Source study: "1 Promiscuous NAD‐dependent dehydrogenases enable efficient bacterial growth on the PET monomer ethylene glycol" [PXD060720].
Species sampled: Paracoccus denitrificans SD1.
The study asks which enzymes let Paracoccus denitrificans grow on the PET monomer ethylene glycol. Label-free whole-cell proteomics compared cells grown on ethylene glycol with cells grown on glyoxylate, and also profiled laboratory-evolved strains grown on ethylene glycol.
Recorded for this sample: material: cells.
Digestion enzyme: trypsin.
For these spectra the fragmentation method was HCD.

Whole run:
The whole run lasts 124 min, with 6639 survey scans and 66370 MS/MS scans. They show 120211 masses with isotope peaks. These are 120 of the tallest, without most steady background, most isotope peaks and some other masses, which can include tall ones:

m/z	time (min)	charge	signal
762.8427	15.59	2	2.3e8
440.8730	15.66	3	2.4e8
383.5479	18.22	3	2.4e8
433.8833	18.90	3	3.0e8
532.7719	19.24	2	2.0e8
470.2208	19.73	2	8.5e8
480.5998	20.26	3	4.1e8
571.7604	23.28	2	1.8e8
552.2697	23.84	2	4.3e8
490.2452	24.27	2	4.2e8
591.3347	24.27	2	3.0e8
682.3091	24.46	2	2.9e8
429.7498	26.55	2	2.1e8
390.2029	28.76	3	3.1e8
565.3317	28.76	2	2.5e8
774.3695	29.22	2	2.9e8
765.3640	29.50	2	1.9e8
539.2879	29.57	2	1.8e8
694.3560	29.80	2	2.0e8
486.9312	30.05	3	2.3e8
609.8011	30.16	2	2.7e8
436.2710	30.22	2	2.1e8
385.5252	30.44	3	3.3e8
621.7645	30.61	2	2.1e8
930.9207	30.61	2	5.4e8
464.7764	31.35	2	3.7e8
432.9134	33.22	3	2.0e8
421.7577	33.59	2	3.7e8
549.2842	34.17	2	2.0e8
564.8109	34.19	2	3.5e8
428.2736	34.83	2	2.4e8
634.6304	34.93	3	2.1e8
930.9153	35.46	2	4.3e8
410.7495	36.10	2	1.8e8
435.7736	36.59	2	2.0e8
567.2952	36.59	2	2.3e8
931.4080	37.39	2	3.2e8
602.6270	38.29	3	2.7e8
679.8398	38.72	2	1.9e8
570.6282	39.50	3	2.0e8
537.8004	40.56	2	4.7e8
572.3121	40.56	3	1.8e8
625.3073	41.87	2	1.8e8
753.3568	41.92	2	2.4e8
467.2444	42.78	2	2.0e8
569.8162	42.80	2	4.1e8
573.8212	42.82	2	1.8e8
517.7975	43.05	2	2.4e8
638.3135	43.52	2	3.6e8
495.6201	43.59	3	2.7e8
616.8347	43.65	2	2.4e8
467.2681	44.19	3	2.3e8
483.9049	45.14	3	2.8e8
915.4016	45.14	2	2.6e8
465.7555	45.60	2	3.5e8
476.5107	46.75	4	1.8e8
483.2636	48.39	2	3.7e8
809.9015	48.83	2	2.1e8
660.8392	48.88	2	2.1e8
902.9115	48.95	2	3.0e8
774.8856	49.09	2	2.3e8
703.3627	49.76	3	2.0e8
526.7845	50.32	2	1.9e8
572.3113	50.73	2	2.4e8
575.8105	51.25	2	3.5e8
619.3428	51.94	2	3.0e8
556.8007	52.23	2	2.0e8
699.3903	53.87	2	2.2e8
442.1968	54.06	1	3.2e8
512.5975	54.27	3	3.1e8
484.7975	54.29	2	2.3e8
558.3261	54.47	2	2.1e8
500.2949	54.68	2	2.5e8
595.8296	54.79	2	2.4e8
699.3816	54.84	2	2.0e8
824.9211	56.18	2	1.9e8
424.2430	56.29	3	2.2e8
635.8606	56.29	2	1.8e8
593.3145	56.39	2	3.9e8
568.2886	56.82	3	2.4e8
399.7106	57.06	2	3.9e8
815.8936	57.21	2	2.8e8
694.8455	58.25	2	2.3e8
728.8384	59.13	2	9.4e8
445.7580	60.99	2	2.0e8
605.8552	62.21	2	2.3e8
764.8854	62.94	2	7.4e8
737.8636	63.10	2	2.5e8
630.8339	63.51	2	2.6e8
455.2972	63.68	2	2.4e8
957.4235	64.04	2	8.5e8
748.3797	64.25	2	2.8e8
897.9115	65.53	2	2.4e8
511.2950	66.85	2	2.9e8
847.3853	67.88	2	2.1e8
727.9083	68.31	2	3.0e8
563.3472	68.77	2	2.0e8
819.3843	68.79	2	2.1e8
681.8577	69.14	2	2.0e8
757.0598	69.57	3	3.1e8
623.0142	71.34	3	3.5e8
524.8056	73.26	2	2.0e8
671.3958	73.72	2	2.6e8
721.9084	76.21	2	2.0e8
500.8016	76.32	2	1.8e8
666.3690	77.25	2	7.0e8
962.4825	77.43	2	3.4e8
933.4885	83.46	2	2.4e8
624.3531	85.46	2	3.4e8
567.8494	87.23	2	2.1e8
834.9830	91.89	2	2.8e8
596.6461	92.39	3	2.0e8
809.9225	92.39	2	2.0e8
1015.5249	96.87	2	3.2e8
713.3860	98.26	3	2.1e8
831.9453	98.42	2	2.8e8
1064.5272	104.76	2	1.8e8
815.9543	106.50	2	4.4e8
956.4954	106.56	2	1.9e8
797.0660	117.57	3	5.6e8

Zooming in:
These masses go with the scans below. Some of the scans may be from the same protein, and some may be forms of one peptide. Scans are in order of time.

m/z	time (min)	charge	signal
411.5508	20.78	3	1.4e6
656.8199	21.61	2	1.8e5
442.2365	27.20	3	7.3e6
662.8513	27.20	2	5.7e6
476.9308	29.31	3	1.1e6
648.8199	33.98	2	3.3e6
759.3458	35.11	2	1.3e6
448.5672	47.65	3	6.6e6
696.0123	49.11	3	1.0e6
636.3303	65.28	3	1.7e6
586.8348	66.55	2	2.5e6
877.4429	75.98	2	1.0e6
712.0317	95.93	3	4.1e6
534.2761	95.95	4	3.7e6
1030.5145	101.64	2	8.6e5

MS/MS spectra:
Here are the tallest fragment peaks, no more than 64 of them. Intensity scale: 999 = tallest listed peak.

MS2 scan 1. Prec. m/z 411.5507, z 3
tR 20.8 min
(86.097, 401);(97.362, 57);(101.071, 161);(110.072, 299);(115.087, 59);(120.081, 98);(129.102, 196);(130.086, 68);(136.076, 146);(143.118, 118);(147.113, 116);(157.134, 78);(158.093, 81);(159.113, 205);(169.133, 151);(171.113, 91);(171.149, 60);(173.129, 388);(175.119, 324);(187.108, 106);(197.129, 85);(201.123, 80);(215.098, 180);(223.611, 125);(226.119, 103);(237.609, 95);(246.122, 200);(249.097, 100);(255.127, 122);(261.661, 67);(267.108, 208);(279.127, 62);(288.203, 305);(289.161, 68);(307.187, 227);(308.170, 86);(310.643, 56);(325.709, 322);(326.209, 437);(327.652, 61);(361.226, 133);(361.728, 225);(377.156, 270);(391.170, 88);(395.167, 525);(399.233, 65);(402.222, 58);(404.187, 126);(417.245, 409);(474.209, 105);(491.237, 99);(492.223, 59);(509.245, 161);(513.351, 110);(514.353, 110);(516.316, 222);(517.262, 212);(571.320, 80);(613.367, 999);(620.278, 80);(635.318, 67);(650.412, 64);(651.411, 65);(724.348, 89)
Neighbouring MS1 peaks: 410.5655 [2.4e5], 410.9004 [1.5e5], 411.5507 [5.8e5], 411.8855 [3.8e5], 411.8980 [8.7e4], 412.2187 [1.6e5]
Assigned peaks: 175.119 -> y1 | 288.203 -> y2 | 417.245 -> y3 | 516.316 -> y4 | 613.367 -> y5 | 307.187 -> y5^2 | 267.108 -> b2 | 395.167 -> b3 | 492.223 -> b4 | 620.278 -> b5 | 310.643 -> b5^2 | 158.093 -> y1-NH3 | 399.233 -> y3-H2O | 249.097 -> b2-H2O | 377.156 -> b3-H2O | 474.209 -> b4-H2O | 237.609 -> b4-H2O^2 | 169.133 -> int PV-CO | 197.129 -> int PV | 226.119 -> int QP | 491.237 -> int HQPQ | 86.097 -> immonium L/I | 101.071 -> immonium Q | 110.072 -> immonium H
Candidate: EHQPQPVELR
Certainty: 99%

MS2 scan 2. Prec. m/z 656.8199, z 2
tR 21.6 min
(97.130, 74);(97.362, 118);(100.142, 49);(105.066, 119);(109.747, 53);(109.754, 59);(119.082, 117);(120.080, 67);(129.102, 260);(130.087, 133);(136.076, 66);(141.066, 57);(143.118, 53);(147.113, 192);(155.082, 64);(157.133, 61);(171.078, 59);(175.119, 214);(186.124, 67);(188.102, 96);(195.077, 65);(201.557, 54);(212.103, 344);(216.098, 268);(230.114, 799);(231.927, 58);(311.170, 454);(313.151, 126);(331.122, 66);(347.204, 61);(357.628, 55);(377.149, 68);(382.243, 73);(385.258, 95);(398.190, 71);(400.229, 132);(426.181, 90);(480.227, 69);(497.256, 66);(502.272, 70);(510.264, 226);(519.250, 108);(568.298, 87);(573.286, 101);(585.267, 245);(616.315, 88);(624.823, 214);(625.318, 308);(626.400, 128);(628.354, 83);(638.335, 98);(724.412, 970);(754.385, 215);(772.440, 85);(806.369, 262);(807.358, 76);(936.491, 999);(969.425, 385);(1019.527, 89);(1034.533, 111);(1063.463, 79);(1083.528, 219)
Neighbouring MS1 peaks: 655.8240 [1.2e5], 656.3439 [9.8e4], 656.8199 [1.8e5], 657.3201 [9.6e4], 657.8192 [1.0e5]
Assigned peaks: 175.119 -> y1 | 385.258 -> y3 | 724.412 -> y6 | 936.491 -> y8 | 1083.528 -> y9 | 230.114 -> b2 | 377.149 -> b3 | 1019.527 -> y9-CH4SO | 212.103 -> b2-H2O | 313.151 -> b3-CH4SO | 624.823 -> p-CH4SO^2
Candidate: TQM[+15.9949]PDPQNPIR
Certainty: 99%

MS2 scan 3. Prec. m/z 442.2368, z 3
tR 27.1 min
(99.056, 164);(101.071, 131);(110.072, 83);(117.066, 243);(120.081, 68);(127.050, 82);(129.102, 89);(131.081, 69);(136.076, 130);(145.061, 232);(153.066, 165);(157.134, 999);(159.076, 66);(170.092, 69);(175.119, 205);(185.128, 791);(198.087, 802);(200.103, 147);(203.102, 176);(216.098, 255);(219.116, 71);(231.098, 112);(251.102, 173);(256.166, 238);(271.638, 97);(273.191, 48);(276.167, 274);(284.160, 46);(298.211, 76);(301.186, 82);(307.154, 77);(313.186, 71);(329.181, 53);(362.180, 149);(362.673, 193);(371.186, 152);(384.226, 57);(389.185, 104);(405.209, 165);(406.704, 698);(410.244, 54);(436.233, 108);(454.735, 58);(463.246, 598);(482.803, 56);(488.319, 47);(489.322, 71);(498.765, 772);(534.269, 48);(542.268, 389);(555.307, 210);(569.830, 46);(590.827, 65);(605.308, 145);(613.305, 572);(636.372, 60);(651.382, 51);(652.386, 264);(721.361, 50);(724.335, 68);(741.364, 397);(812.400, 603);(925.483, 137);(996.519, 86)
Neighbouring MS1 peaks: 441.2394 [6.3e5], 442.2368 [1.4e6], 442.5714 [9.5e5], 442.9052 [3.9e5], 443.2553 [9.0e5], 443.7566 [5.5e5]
Assigned peaks: 175.119 -> y1 | 276.167 -> y2 | 405.209 -> y3 | 542.268 -> y4 | 271.638 -> y4^2 | 613.305 -> y5 | 307.154 -> y5^2 | 741.364 -> y6 | 371.186 -> y6^2 | 812.400 -> y7 | 406.704 -> y7^2 | 925.483 -> y8 | 463.246 -> y8^2 | 996.519 -> y9 | 498.765 -> y9^2 | 555.307 -> y10^2 | 590.827 -> y11^2 | 145.061 -> b2 | 216.098 -> b3 | 329.181 -> b4 | 724.335 -> y6-NH3 | 362.180 -> y6-H2O^2 | 362.673 -> y6-NH3^2 | 454.735 -> y8-NH3^2 | 127.050 -> b2-H2O | 198.087 -> b3-H2O | 117.066 -> a2 | 301.186 -> a4 | 436.233 -> p-H2O^3 | 131.081 -> int SA-CO | 157.134 -> int AL-CO | 159.076 -> int SA | 185.128 -> int AL | 200.103 -> int AQ | 203.102 -> int ET-CO | 231.098 -> int ET | 256.166 -> int ALA | 298.211 -> int LAL | 313.186 -> int LAQ | 384.226 -> int ALAQ | 101.071 -> immonium Q | 110.072 -> immonium H
Candidate: GSALALAQAHETR
Certainty: 99%

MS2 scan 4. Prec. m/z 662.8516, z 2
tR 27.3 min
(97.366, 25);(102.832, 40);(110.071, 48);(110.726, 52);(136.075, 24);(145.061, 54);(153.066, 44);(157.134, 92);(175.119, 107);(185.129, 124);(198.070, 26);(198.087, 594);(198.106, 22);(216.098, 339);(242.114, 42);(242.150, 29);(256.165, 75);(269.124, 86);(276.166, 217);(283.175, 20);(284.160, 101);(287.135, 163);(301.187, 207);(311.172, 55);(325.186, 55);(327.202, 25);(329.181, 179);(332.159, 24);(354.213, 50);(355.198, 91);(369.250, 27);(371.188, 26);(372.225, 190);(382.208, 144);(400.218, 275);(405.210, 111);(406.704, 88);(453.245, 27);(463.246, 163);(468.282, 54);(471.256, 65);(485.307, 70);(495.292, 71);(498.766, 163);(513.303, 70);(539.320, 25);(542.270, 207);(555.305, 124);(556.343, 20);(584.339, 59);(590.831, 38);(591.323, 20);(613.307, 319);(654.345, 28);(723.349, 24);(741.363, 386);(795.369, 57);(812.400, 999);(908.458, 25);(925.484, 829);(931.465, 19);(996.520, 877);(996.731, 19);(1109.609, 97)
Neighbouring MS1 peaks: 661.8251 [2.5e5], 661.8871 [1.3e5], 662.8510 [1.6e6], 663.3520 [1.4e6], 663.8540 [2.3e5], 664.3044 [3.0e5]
Same neutral mass as scan 3, in a different charge state and at about the same time. Recurring here: scan 3's y7, y7^2, y8, y8^2, y9, y9^2, y10^2 and y11^2.
Assigned peaks: 175.119 -> y1 | 276.166 -> y2 | 405.210 -> y3 | 542.270 -> y4 | 613.307 -> y5 | 741.363 -> y6 | 371.188 -> y6^2 | 812.400 -> y7 | 406.704 -> y7^2 | 925.484 -> y8 | 463.246 -> y8^2 | 996.520 -> y9 | 498.766 -> y9^2 | 1109.609 -> y10 | 555.305 -> y10^2 | 590.831 -> y11^2 | 145.061 -> b2 | 216.098 -> b3 | 329.181 -> b4 | 400.218 -> b5 | 513.303 -> b6 | 584.339 -> b7 | 723.349 -> y6-H2O | 795.369 -> y7-NH3 | 908.458 -> y8-NH3 | 198.087 -> b3-H2O | 311.172 -> b4-H2O | 382.208 -> b5-H2O | 495.292 -> b6-H2O | 301.187 -> a4 | 372.225 -> a5 | 485.307 -> a6 | 556.343 -> a7 | 654.345 -> p-NH3^2 | 157.134 -> int AL-CO | 185.129 -> int AL | 256.165 -> int ALA | 369.250 -> int ALAL | 110.071 -> immonium H
Candidate: GSALALAQAHETR
Certainty: 99%

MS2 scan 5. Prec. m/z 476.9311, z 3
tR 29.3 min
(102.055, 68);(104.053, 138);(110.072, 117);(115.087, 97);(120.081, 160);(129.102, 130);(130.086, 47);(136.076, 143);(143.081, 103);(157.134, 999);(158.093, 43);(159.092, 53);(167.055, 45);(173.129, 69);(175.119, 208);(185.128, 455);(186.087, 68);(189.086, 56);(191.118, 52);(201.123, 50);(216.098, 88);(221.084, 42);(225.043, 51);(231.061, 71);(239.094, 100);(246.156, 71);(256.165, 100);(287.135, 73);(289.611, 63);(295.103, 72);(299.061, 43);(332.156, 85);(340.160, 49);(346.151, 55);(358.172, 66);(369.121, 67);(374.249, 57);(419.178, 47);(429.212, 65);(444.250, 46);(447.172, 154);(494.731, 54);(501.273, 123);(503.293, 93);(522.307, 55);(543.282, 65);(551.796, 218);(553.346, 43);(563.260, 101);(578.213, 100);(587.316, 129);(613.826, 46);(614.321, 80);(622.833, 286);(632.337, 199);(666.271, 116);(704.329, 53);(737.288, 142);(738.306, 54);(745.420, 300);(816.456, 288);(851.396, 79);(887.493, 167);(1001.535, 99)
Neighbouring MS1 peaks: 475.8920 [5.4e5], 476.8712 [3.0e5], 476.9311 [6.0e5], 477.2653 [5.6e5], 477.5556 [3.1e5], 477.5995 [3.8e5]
Assigned peaks: 175.119 -> y1 | 374.249 -> y3 | 503.293 -> y4 | 632.337 -> y5 | 745.420 -> y6 | 816.456 -> y7 | 887.493 -> y8 | 444.250 -> y8^2 | 1001.535 -> y9 | 501.273 -> y9^2 | 551.796 -> y10^2 | 587.316 -> y11^2 | 622.833 -> y12^2 | 185.128 -> b2 | 256.165 -> b3 | 158.093 -> y1-NH3 | 614.321 -> y5-H2O | 543.282 -> y10-NH3^2 | 613.826 -> y12-H2O^2 | 157.134 -> a2 | 115.087 -> int AA-CO | 143.081 -> int AA | 186.087 -> int NA | 216.098 -> int TN | 287.135 -> int ATN | 358.172 -> int AATN | 102.055 -> immonium E
Candidate: ALAATNAALEEAKR
Certainty: 99%

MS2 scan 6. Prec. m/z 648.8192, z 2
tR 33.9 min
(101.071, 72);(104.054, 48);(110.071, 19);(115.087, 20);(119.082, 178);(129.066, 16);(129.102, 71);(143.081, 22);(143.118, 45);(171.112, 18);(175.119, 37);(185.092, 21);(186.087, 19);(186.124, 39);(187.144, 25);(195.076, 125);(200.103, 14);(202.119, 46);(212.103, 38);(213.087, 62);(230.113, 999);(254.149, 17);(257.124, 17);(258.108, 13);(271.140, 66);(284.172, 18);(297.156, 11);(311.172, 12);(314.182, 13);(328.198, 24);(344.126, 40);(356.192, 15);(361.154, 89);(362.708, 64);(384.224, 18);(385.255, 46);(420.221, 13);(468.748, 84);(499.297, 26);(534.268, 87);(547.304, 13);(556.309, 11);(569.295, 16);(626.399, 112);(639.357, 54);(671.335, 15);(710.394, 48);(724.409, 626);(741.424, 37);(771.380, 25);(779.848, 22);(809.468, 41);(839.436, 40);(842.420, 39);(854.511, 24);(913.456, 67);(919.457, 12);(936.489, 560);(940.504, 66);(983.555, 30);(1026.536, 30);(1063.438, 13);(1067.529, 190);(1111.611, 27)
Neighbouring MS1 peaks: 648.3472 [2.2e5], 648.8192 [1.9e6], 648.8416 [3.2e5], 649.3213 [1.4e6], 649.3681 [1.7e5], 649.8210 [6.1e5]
Against scan 2, this peptide measures about 16.00 Da lighter. The peaks in common include scan 2's b2, y1, y3, y6 and y8. Moved by the same mass: that scan's b3 to 361.154, y9 to 1067.529.
Assigned peaks: 175.119 -> y1 | 385.255 -> y3 | 499.297 -> y4 | 314.182 -> y5^2 | 724.409 -> y6 | 362.708 -> y6^2 | 839.436 -> y7 | 420.221 -> y7^2 | 936.489 -> y8 | 468.748 -> y8^2 | 1067.529 -> y9 | 534.268 -> y9^2 | 230.113 -> b2 | 361.154 -> b3 | 919.457 -> y8-NH3 | 212.103 -> b2-H2O | 213.087 -> b2-NH3 | 344.126 -> b3-NH3 | 202.119 -> a2 | 101.071 -> immonium Q | 104.054 -> immonium M
Candidate: TQMPDPQNPIR
Certainty: 99%
Likely co-fragmented peptide: GKQELDPALVAR, charge 2, m/z 648.87; its peaks: 186.124 -> b2 | 556.309 -> b5 | 626.399 -> y6 | 671.335 -> b6 | 741.424 -> y7 | 854.511 -> y8 | 983.555 -> y9 | 1111.611 -> y10

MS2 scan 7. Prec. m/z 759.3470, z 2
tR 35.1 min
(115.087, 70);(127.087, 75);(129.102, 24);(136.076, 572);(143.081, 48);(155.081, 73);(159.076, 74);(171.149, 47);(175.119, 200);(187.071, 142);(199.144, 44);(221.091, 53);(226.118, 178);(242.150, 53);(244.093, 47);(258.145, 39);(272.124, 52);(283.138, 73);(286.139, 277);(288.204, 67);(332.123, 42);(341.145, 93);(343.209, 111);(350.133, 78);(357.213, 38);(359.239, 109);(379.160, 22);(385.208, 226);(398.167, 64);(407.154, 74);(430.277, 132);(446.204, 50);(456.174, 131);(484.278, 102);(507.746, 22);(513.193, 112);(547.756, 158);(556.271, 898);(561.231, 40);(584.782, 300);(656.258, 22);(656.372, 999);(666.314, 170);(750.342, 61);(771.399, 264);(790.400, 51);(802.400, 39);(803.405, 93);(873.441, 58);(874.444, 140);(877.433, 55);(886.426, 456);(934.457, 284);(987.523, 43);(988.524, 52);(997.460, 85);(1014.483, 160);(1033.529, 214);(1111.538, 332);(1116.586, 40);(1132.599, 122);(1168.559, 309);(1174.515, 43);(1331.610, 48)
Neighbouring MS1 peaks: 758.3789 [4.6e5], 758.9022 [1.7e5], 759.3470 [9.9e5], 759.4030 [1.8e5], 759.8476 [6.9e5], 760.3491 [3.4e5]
Assigned peaks: 175.119 -> y1 | 288.204 -> y2 | 359.239 -> y3 | 430.277 -> y4 | 656.372 -> y6 | 771.399 -> y7 | 886.426 -> y8 | 1014.483 -> y9 | 507.746 -> y9^2 | 1111.538 -> y10 | 556.271 -> y10^2 | 1168.559 -> y11 | 584.782 -> y11^2 | 1331.610 -> y12 | 666.314 -> y12^2 | 187.071 -> b2 | 350.133 -> b3 | 407.154 -> b4 | 997.460 -> y9-NH3 | 547.756 -> y10-NH3^2 | 332.123 -> b3-H2O | 159.076 -> a2 | 379.160 -> a4 | 750.342 -> p-H2O^2 | 115.087 -> int AA-CO | 127.087 -> int GP-CO | 143.081 -> int AA | 155.081 -> int GP | 221.091 -> int YG | 226.118 -> int PQ | 244.093 -> int QD | 272.124 -> int EAA | 283.138 -> int GPQ | 341.145 -> int PQD | 385.208 -> int EAAI | 398.167 -> int GPQD | 446.204 -> int YGPQ | 456.174 -> int PQDD | 136.076 -> immonium Y
Candidate: GEYGPQDDPEAAIR
Certainty: 99%

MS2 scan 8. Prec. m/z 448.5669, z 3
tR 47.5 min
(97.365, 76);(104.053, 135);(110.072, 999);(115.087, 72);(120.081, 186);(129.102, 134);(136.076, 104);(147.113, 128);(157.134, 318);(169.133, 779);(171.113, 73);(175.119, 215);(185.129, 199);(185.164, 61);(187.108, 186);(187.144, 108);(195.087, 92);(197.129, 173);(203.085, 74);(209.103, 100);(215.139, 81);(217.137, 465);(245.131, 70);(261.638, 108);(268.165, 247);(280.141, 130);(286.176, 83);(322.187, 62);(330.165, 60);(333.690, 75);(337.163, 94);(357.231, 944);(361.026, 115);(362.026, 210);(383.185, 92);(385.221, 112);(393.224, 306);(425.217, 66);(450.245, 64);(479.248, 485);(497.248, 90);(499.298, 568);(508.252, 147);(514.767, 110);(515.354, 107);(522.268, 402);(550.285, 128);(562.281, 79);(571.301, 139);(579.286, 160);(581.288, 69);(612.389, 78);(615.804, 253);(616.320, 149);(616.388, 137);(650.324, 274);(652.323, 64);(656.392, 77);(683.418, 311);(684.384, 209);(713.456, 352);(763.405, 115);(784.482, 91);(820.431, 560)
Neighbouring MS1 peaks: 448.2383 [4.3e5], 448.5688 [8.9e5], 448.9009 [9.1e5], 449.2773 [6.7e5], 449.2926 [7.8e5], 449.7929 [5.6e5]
Assigned peaks: 175.119 -> y1 | 322.187 -> y2 | 393.224 -> y3 | 508.252 -> y4 | 579.286 -> y5 | 650.324 -> y6 | 763.405 -> y7 | 820.431 -> y8 | 479.248 -> y9^2 | 514.767 -> y10^2 | 550.285 -> y11^2 | 615.804 -> y12^2 | 245.131 -> b2 | 581.288 -> b6 | 217.137 -> a2 | 280.141 -> int AAH | 337.163 -> int AAHG | 104.053 -> immonium M | 110.072 -> immonium H | 120.081 -> immonium F
Candidate: LMAAHGLAADAFR
Certainty: 99%
Likely co-fragmented peptide: RLDWIHPYSR, charge 3, m/z 448.24; its peaks: 385.221 -> b3 | 425.217 -> y3 | 522.268 -> y4 | 571.301 -> b4 | 684.384 -> b5

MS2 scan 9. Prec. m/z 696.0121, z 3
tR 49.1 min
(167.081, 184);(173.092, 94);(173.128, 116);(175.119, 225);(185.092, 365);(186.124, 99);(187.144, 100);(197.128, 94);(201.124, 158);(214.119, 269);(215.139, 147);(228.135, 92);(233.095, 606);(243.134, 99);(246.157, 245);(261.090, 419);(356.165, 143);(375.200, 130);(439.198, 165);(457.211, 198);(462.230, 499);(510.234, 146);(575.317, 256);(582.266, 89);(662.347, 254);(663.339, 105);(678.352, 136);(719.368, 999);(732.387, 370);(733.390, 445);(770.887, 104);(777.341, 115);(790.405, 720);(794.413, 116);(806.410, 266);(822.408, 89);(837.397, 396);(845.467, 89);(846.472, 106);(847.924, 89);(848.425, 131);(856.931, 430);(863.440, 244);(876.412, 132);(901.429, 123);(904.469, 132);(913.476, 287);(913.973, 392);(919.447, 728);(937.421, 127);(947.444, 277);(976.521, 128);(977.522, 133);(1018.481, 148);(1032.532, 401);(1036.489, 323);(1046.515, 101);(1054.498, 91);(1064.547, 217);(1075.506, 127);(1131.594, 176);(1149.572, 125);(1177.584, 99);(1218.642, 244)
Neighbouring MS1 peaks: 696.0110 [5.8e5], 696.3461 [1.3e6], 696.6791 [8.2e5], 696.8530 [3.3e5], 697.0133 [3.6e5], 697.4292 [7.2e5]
Assigned peaks: 175.119 -> y1 | 246.157 -> y2 | 375.200 -> y3 | 462.230 -> y4 | 575.317 -> y5 | 662.347 -> y6 | 719.368 -> y7 | 790.405 -> y8 | 919.447 -> y9 | 1032.532 -> y10 | 1131.594 -> y11 | 1218.642 -> y12 | 678.352 -> y13^2 | 770.887 -> y15^2 | 806.410 -> y16^2 | 856.931 -> y17^2 | 913.476 -> y18^2 | 261.090 -> b2 | 1054.498 -> b10 | 901.429 -> y9-H2O | 847.924 -> y17-H2O^2 | 848.425 -> y17-NH3^2 | 904.469 -> y18-H2O^2 | 356.165 -> b3-H2O | 457.211 -> b4-H2O | 937.421 -> b9-H2O | 1036.489 -> b10-H2O | 1149.572 -> b11-H2O | 947.444 -> b19-H2O^2 | 233.095 -> a2 | 173.092 -> int TA | 173.128 -> int SL-CO | 187.144 -> int LT-CO | 197.128 -> int LT-H2O | 201.124 -> int SL | 215.139 -> int LT | 243.134 -> int IE | 913.973 -> y18^2 M+1
Candidate: EMLTAQGHSVIEAGSLSEAR
Certainty: 99%

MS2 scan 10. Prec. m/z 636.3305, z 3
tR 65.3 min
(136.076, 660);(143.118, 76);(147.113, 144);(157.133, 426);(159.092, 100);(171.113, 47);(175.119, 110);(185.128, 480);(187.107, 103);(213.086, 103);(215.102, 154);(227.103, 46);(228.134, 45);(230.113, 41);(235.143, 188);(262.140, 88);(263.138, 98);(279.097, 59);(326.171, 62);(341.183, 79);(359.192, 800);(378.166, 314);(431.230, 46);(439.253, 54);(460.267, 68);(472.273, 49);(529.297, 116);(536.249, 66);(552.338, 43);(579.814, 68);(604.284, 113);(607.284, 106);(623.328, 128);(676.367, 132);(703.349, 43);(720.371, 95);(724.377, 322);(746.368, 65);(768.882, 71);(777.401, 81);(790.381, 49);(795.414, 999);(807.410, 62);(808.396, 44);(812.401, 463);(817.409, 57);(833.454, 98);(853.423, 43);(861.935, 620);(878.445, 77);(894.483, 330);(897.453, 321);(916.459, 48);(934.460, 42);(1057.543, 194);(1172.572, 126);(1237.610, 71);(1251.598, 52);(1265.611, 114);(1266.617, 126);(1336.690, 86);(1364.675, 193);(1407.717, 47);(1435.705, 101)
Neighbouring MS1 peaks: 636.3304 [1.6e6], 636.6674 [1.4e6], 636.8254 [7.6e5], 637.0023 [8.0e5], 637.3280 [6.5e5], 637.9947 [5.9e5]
Assigned peaks: 147.113 -> y1 | 262.140 -> y2 | 359.192 -> y3 | 472.273 -> y4 | 529.297 -> y5 | 676.367 -> y6 | 807.410 -> y7 | 878.445 -> y8 | 1266.617 -> y11 | 768.882 -> y13^2 | 812.401 -> y14^2 | 861.935 -> y15^2 | 897.453 -> y16^2 | 185.128 -> b2 | 1435.705 -> b13 | 341.183 -> y3-H2O | 790.381 -> y7-NH3 | 703.349 -> y12-NH3^2 | 853.423 -> y15-NH3^2 | 157.133 -> a2 | 1407.717 -> a13 | 143.118 -> int AV-CO | 171.113 -> int AV | 187.107 -> int VS | 213.086 -> int PD | 326.171 -> int LPD | 136.076 -> immonium Y
Candidate: LAVSNRPYQAMFGLPDK
Certainty: 99%

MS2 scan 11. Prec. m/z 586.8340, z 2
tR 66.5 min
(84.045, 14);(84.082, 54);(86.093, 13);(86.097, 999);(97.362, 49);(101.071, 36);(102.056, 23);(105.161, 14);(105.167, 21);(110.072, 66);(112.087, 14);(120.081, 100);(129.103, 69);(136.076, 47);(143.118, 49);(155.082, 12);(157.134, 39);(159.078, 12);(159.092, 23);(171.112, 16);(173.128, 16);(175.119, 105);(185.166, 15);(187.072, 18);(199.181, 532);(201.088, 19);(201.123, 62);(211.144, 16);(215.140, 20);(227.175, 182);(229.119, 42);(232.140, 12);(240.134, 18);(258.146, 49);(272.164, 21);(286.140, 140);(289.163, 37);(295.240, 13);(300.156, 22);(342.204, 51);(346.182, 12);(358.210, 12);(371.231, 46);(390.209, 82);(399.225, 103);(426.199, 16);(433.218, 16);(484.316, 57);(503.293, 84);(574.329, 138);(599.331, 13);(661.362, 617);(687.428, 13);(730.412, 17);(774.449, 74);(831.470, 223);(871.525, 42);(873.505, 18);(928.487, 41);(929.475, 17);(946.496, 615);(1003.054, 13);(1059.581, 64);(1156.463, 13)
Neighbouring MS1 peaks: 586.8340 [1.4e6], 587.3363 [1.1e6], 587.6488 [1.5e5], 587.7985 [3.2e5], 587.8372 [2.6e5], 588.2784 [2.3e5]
Assigned peaks: 175.119 -> y1 | 232.140 -> y2 | 289.163 -> y3 | 390.209 -> y4 | 503.293 -> y5 | 574.329 -> y6 | 661.362 -> y7 | 774.449 -> y8 | 831.470 -> y9 | 946.496 -> y10 | 1059.581 -> y11 | 227.175 -> b2 | 342.204 -> b3 | 399.225 -> b4 | 928.487 -> y10-H2O | 929.475 -> y10-NH3 | 199.181 -> a2 | 371.231 -> a4 | 143.118 -> int GI-CO | 159.078 -> int SA | 171.112 -> int GI | 173.128 -> int IS-CO | 201.123 -> int IS | 215.140 -> int LT | 229.119 -> int LD | 240.134 -> int GIS-H2O | 258.146 -> int GIS | 286.140 -> int LDG | 86.097 -> immonium L/I | 112.087 -> immonium R-NH3
Candidate: LLDGISALTGGR
Certainty: 99%

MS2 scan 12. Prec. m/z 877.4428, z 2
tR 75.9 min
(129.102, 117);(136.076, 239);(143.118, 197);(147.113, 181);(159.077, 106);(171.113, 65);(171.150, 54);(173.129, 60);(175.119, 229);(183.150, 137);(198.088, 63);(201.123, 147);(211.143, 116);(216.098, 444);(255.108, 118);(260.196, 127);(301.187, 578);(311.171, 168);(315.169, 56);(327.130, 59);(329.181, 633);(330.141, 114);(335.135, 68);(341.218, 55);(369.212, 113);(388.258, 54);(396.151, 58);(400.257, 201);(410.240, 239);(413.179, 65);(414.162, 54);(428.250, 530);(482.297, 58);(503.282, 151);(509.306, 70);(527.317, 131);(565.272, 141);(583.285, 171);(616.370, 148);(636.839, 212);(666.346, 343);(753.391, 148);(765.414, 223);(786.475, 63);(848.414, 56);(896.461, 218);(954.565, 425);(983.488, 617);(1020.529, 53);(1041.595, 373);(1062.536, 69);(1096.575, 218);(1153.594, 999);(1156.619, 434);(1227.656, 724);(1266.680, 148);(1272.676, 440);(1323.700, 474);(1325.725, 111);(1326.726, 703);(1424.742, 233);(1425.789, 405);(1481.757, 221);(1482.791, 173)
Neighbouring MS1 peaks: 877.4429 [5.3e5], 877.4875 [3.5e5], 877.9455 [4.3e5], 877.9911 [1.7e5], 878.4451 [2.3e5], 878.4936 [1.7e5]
Assigned peaks: 147.113 -> y1 | 260.196 -> y2 | 388.258 -> y3 | 503.282 -> y4 | 666.346 -> y5 | 765.414 -> y6 | 896.461 -> y7 | 983.488 -> y8 | 1096.575 -> y9 | 1153.594 -> y10 | 1266.680 -> y11 | 1323.700 -> y12 | 1424.742 -> y13 | 1481.757 -> y14 | 330.141 -> b4 | 129.102 -> y1-H2O | 255.108 -> b3-H2O | 413.179 -> b5-H2O | 414.162 -> b5-NH3 | 583.285 -> b7-H2O | 753.391 -> b9-H2O | 341.218 -> int GLGL | 136.076 -> immonium Y
Candidate: GSQGTGLGLSMVYDQIK
Certainty: 99%
Likely co-fragmented peptide: SAGIVVADSPAGLGEAVLK, charge 2, m/z 877.49; its peaks: 159.077 -> b2 | 216.098 -> b3 | 329.181 -> b4 | 428.250 -> b5 | 527.317 -> b6 | 616.370 -> y6 | 786.475 -> y8 | 954.565 -> y10 | 1041.595 -> y11 | 1156.619 -> y12 | 1227.656 -> y13 | 1326.726 -> y14 | 1425.789 -> y15

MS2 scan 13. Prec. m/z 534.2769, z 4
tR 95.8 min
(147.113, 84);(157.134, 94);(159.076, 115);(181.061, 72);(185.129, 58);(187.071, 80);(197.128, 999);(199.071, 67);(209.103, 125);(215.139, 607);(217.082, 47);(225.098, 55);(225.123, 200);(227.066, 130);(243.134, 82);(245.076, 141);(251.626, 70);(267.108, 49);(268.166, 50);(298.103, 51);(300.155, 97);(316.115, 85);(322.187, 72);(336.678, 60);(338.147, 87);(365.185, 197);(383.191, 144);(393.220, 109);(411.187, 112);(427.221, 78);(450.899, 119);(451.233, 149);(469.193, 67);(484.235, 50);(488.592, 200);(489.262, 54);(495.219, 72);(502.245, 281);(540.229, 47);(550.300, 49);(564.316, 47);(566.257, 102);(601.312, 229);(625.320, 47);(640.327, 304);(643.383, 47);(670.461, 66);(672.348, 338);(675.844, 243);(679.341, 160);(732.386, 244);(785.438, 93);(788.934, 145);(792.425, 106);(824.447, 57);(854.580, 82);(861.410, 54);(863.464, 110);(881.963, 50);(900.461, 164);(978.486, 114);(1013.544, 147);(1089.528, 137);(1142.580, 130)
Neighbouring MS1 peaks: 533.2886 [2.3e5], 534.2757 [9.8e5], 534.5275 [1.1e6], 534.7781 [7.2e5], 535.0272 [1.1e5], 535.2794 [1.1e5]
Assigned peaks: 147.113 -> y1 | 365.185 -> y3 | 502.245 -> y4 | 251.626 -> y4^2 | 601.312 -> y5 | 672.348 -> y6 | 336.678 -> y6^2 | 785.438 -> y7 | 393.220 -> y7^2 | 900.461 -> y8 | 1013.544 -> y9 | 1142.580 -> y10 | 640.327 -> y11^2 | 427.221 -> y11^3 | 675.844 -> y12^2 | 450.899 -> y12^3 | 732.386 -> y13^2 | 488.592 -> y13^3 | 788.934 -> y14^2 | 824.447 -> y15^2 | 881.963 -> y16^2 | 243.134 -> b2 | 484.235 -> y4-H2O | 225.123 -> b2-H2O | 469.193 -> b4-H2O | 540.229 -> b5-H2O | 215.139 -> a2 | 157.134 -> int AL-CO | 159.076 -> int DA-CO | 185.129 -> int AL | 187.071 -> int DA | 209.103 -> int AH | 217.082 -> int ED-CO | 225.098 -> int HS | 227.066 -> int ED-H2O | 245.076 -> int ED | 267.108 -> int HE | 298.103 -> int EDA-H2O | 300.155 -> int DAL | 316.115 -> int EDA | 322.187 -> int LAH | 338.147 -> int AHE | 451.233 -> int LAHE | 495.219 -> int HEID
Candidate: EIEDALLAHEIDIAVHSMK
Certainty: 99%

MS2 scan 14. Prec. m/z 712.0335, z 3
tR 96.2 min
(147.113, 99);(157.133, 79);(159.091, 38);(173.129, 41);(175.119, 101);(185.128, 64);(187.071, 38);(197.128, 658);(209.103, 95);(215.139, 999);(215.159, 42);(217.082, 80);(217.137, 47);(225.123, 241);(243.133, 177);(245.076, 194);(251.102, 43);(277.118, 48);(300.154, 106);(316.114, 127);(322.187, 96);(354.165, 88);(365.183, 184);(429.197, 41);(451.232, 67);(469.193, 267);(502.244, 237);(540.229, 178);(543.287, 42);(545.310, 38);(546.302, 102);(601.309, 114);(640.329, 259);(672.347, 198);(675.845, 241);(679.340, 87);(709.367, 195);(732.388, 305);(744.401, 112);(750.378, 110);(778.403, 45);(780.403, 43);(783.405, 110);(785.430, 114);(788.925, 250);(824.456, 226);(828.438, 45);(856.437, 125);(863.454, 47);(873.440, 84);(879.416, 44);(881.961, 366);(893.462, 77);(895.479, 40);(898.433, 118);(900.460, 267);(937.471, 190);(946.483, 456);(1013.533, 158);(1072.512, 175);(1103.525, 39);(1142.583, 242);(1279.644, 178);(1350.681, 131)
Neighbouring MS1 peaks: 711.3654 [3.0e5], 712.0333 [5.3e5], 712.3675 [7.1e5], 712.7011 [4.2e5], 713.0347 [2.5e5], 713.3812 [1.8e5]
The same neutral mass as scan 13, in a different charge state and at about the same time. The peaks in common include that scan's y9, y10, y11^2, y12^2, y13^2, y14^2, y15^2 and y16^2.
Assigned peaks: 147.113 -> y1 | 365.183 -> y3 | 502.244 -> y4 | 601.309 -> y5 | 672.347 -> y6 | 785.430 -> y7 | 900.460 -> y8 | 1013.533 -> y9 | 1142.583 -> y10 | 1279.644 -> y11 | 640.329 -> y11^2 | 1350.681 -> y12 | 675.845 -> y12^2 | 732.388 -> y13^2 | 788.925 -> y14^2 | 824.456 -> y15^2 | 881.961 -> y16^2 | 946.483 -> y17^2 | 243.133 -> b2 | 873.440 -> y16-NH3^2 | 937.471 -> y17-H2O^2 | 225.123 -> b2-H2O | 354.165 -> b3-H2O | 469.193 -> b4-H2O | 540.229 -> b5-H2O | 1103.525 -> b10-H2O | 215.139 -> a2 | 157.133 -> int AL-CO | 185.128 -> int AL | 187.071 -> int DA | 209.103 -> int AH | 217.082 -> int ED-CO | 245.076 -> int ED | 300.154 -> int DAL | 316.114 -> int EDA | 322.187 -> int LAH | 429.197 -> int IEDA | 451.232 -> int LAHE
Candidate: EIEDALLAHEIDIAVHSMK
Certainty: 99%

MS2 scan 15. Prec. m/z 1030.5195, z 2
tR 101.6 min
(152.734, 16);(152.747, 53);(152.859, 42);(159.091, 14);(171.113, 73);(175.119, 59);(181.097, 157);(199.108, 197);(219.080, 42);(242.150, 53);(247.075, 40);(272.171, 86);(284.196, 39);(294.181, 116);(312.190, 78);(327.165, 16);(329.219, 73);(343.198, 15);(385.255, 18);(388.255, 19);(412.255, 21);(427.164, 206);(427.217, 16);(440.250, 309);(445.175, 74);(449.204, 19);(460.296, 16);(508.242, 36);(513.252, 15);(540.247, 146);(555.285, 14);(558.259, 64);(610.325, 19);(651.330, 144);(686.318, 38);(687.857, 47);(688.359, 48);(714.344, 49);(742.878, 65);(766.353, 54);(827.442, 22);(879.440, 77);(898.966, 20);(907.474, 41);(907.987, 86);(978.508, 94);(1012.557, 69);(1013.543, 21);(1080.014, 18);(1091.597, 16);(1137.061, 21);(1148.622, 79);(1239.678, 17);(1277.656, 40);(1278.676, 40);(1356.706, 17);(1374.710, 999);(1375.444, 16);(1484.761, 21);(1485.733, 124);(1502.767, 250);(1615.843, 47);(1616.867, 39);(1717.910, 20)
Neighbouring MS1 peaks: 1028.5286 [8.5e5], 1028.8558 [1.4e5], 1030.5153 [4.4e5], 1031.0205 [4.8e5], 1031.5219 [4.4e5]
Assigned peaks: 175.119 -> y1 | 272.171 -> y2 | 385.255 -> y3 | 651.330 -> y5 | 766.353 -> y6 | 879.440 -> y7 | 978.508 -> y8 | 1091.597 -> y9 | 1148.622 -> y10 | 1277.656 -> y11 | 1374.710 -> y12 | 687.857 -> y12^2 | 1502.767 -> y13 | 1615.843 -> y14 | 907.474 -> y16^2 | 247.075 -> b2 | 445.175 -> b4 | 558.259 -> b5 | 686.318 -> b6 | 1356.706 -> y12-H2O | 1484.761 -> y13-H2O | 1485.733 -> y13-NH3 | 742.878 -> y13-H2O^2 | 898.966 -> y16-NH3^2 | 427.164 -> b4-H2O | 540.247 -> b5-H2O | 219.080 -> a2 | 171.113 -> int GL | 181.097 -> int PT-H2O | 199.108 -> int PT | 242.150 -> int IQ | 294.181 -> int PTI-H2O | 312.190 -> int PTI | 343.198 -> int TIQ | 440.250 -> int PTIQ | 688.359 -> y12^2 M+1
Candidate: DMPTIQPEGLVIDCYLPR
Certainty: 90%

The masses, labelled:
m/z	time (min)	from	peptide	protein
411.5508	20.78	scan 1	EHQPQPVELR	histidine kinase (A1AY20)
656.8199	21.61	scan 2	TQM[+15.9949]PDPQNPIR	hemC
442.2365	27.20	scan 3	GSALALAQAHETR	hemC
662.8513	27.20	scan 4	GSALALAQAHETR	hemC
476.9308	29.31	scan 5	ALAATNAALEEAKR	histidine kinase (A1AY20)
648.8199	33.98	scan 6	TQMPDPQNPIR	hemC
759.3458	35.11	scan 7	GEYGPQDDPEAAIR	histidine kinase (A1AY20)
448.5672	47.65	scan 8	LMAAHGLAADAFR	hemC
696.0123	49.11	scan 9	EMLTAQGHSVIEAGSLSEAR	histidine kinase (A1AY20)
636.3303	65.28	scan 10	LAVSNRPYQAMFGLPDK	histidine kinase (A1AY20)
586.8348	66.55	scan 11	LLDGISALTGGR	histidine kinase (A1AY20)
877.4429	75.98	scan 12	GSQGTGLGLSMVYDQIK	histidine kinase (A1AY20)
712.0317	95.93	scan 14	EIEDALLAHEIDIAVHSMK	hemC
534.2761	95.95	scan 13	EIEDALLAHEIDIAVHSMK	hemC
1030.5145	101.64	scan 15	DMPTIQPEGLVIDCYLPR	hemC

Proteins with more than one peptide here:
- Scans 1, 5, 7, 9, 10, 11 and 12: 7 peptides of histidine kinase (Pden_0047, A1AY20). These scans cover residues 36-52, 71-84, 161-174, 354-375, 473-489 and 536-555 of its 626 residues.
- Scans 2, 3, 4, 6, 8, 13, 14 and 15: 5 peptides of Porphobilinogen deaminase (hemC, A1B853). These scans cover residues 2-12, 17-29, 32-44 and 72-108 of its 313 residues.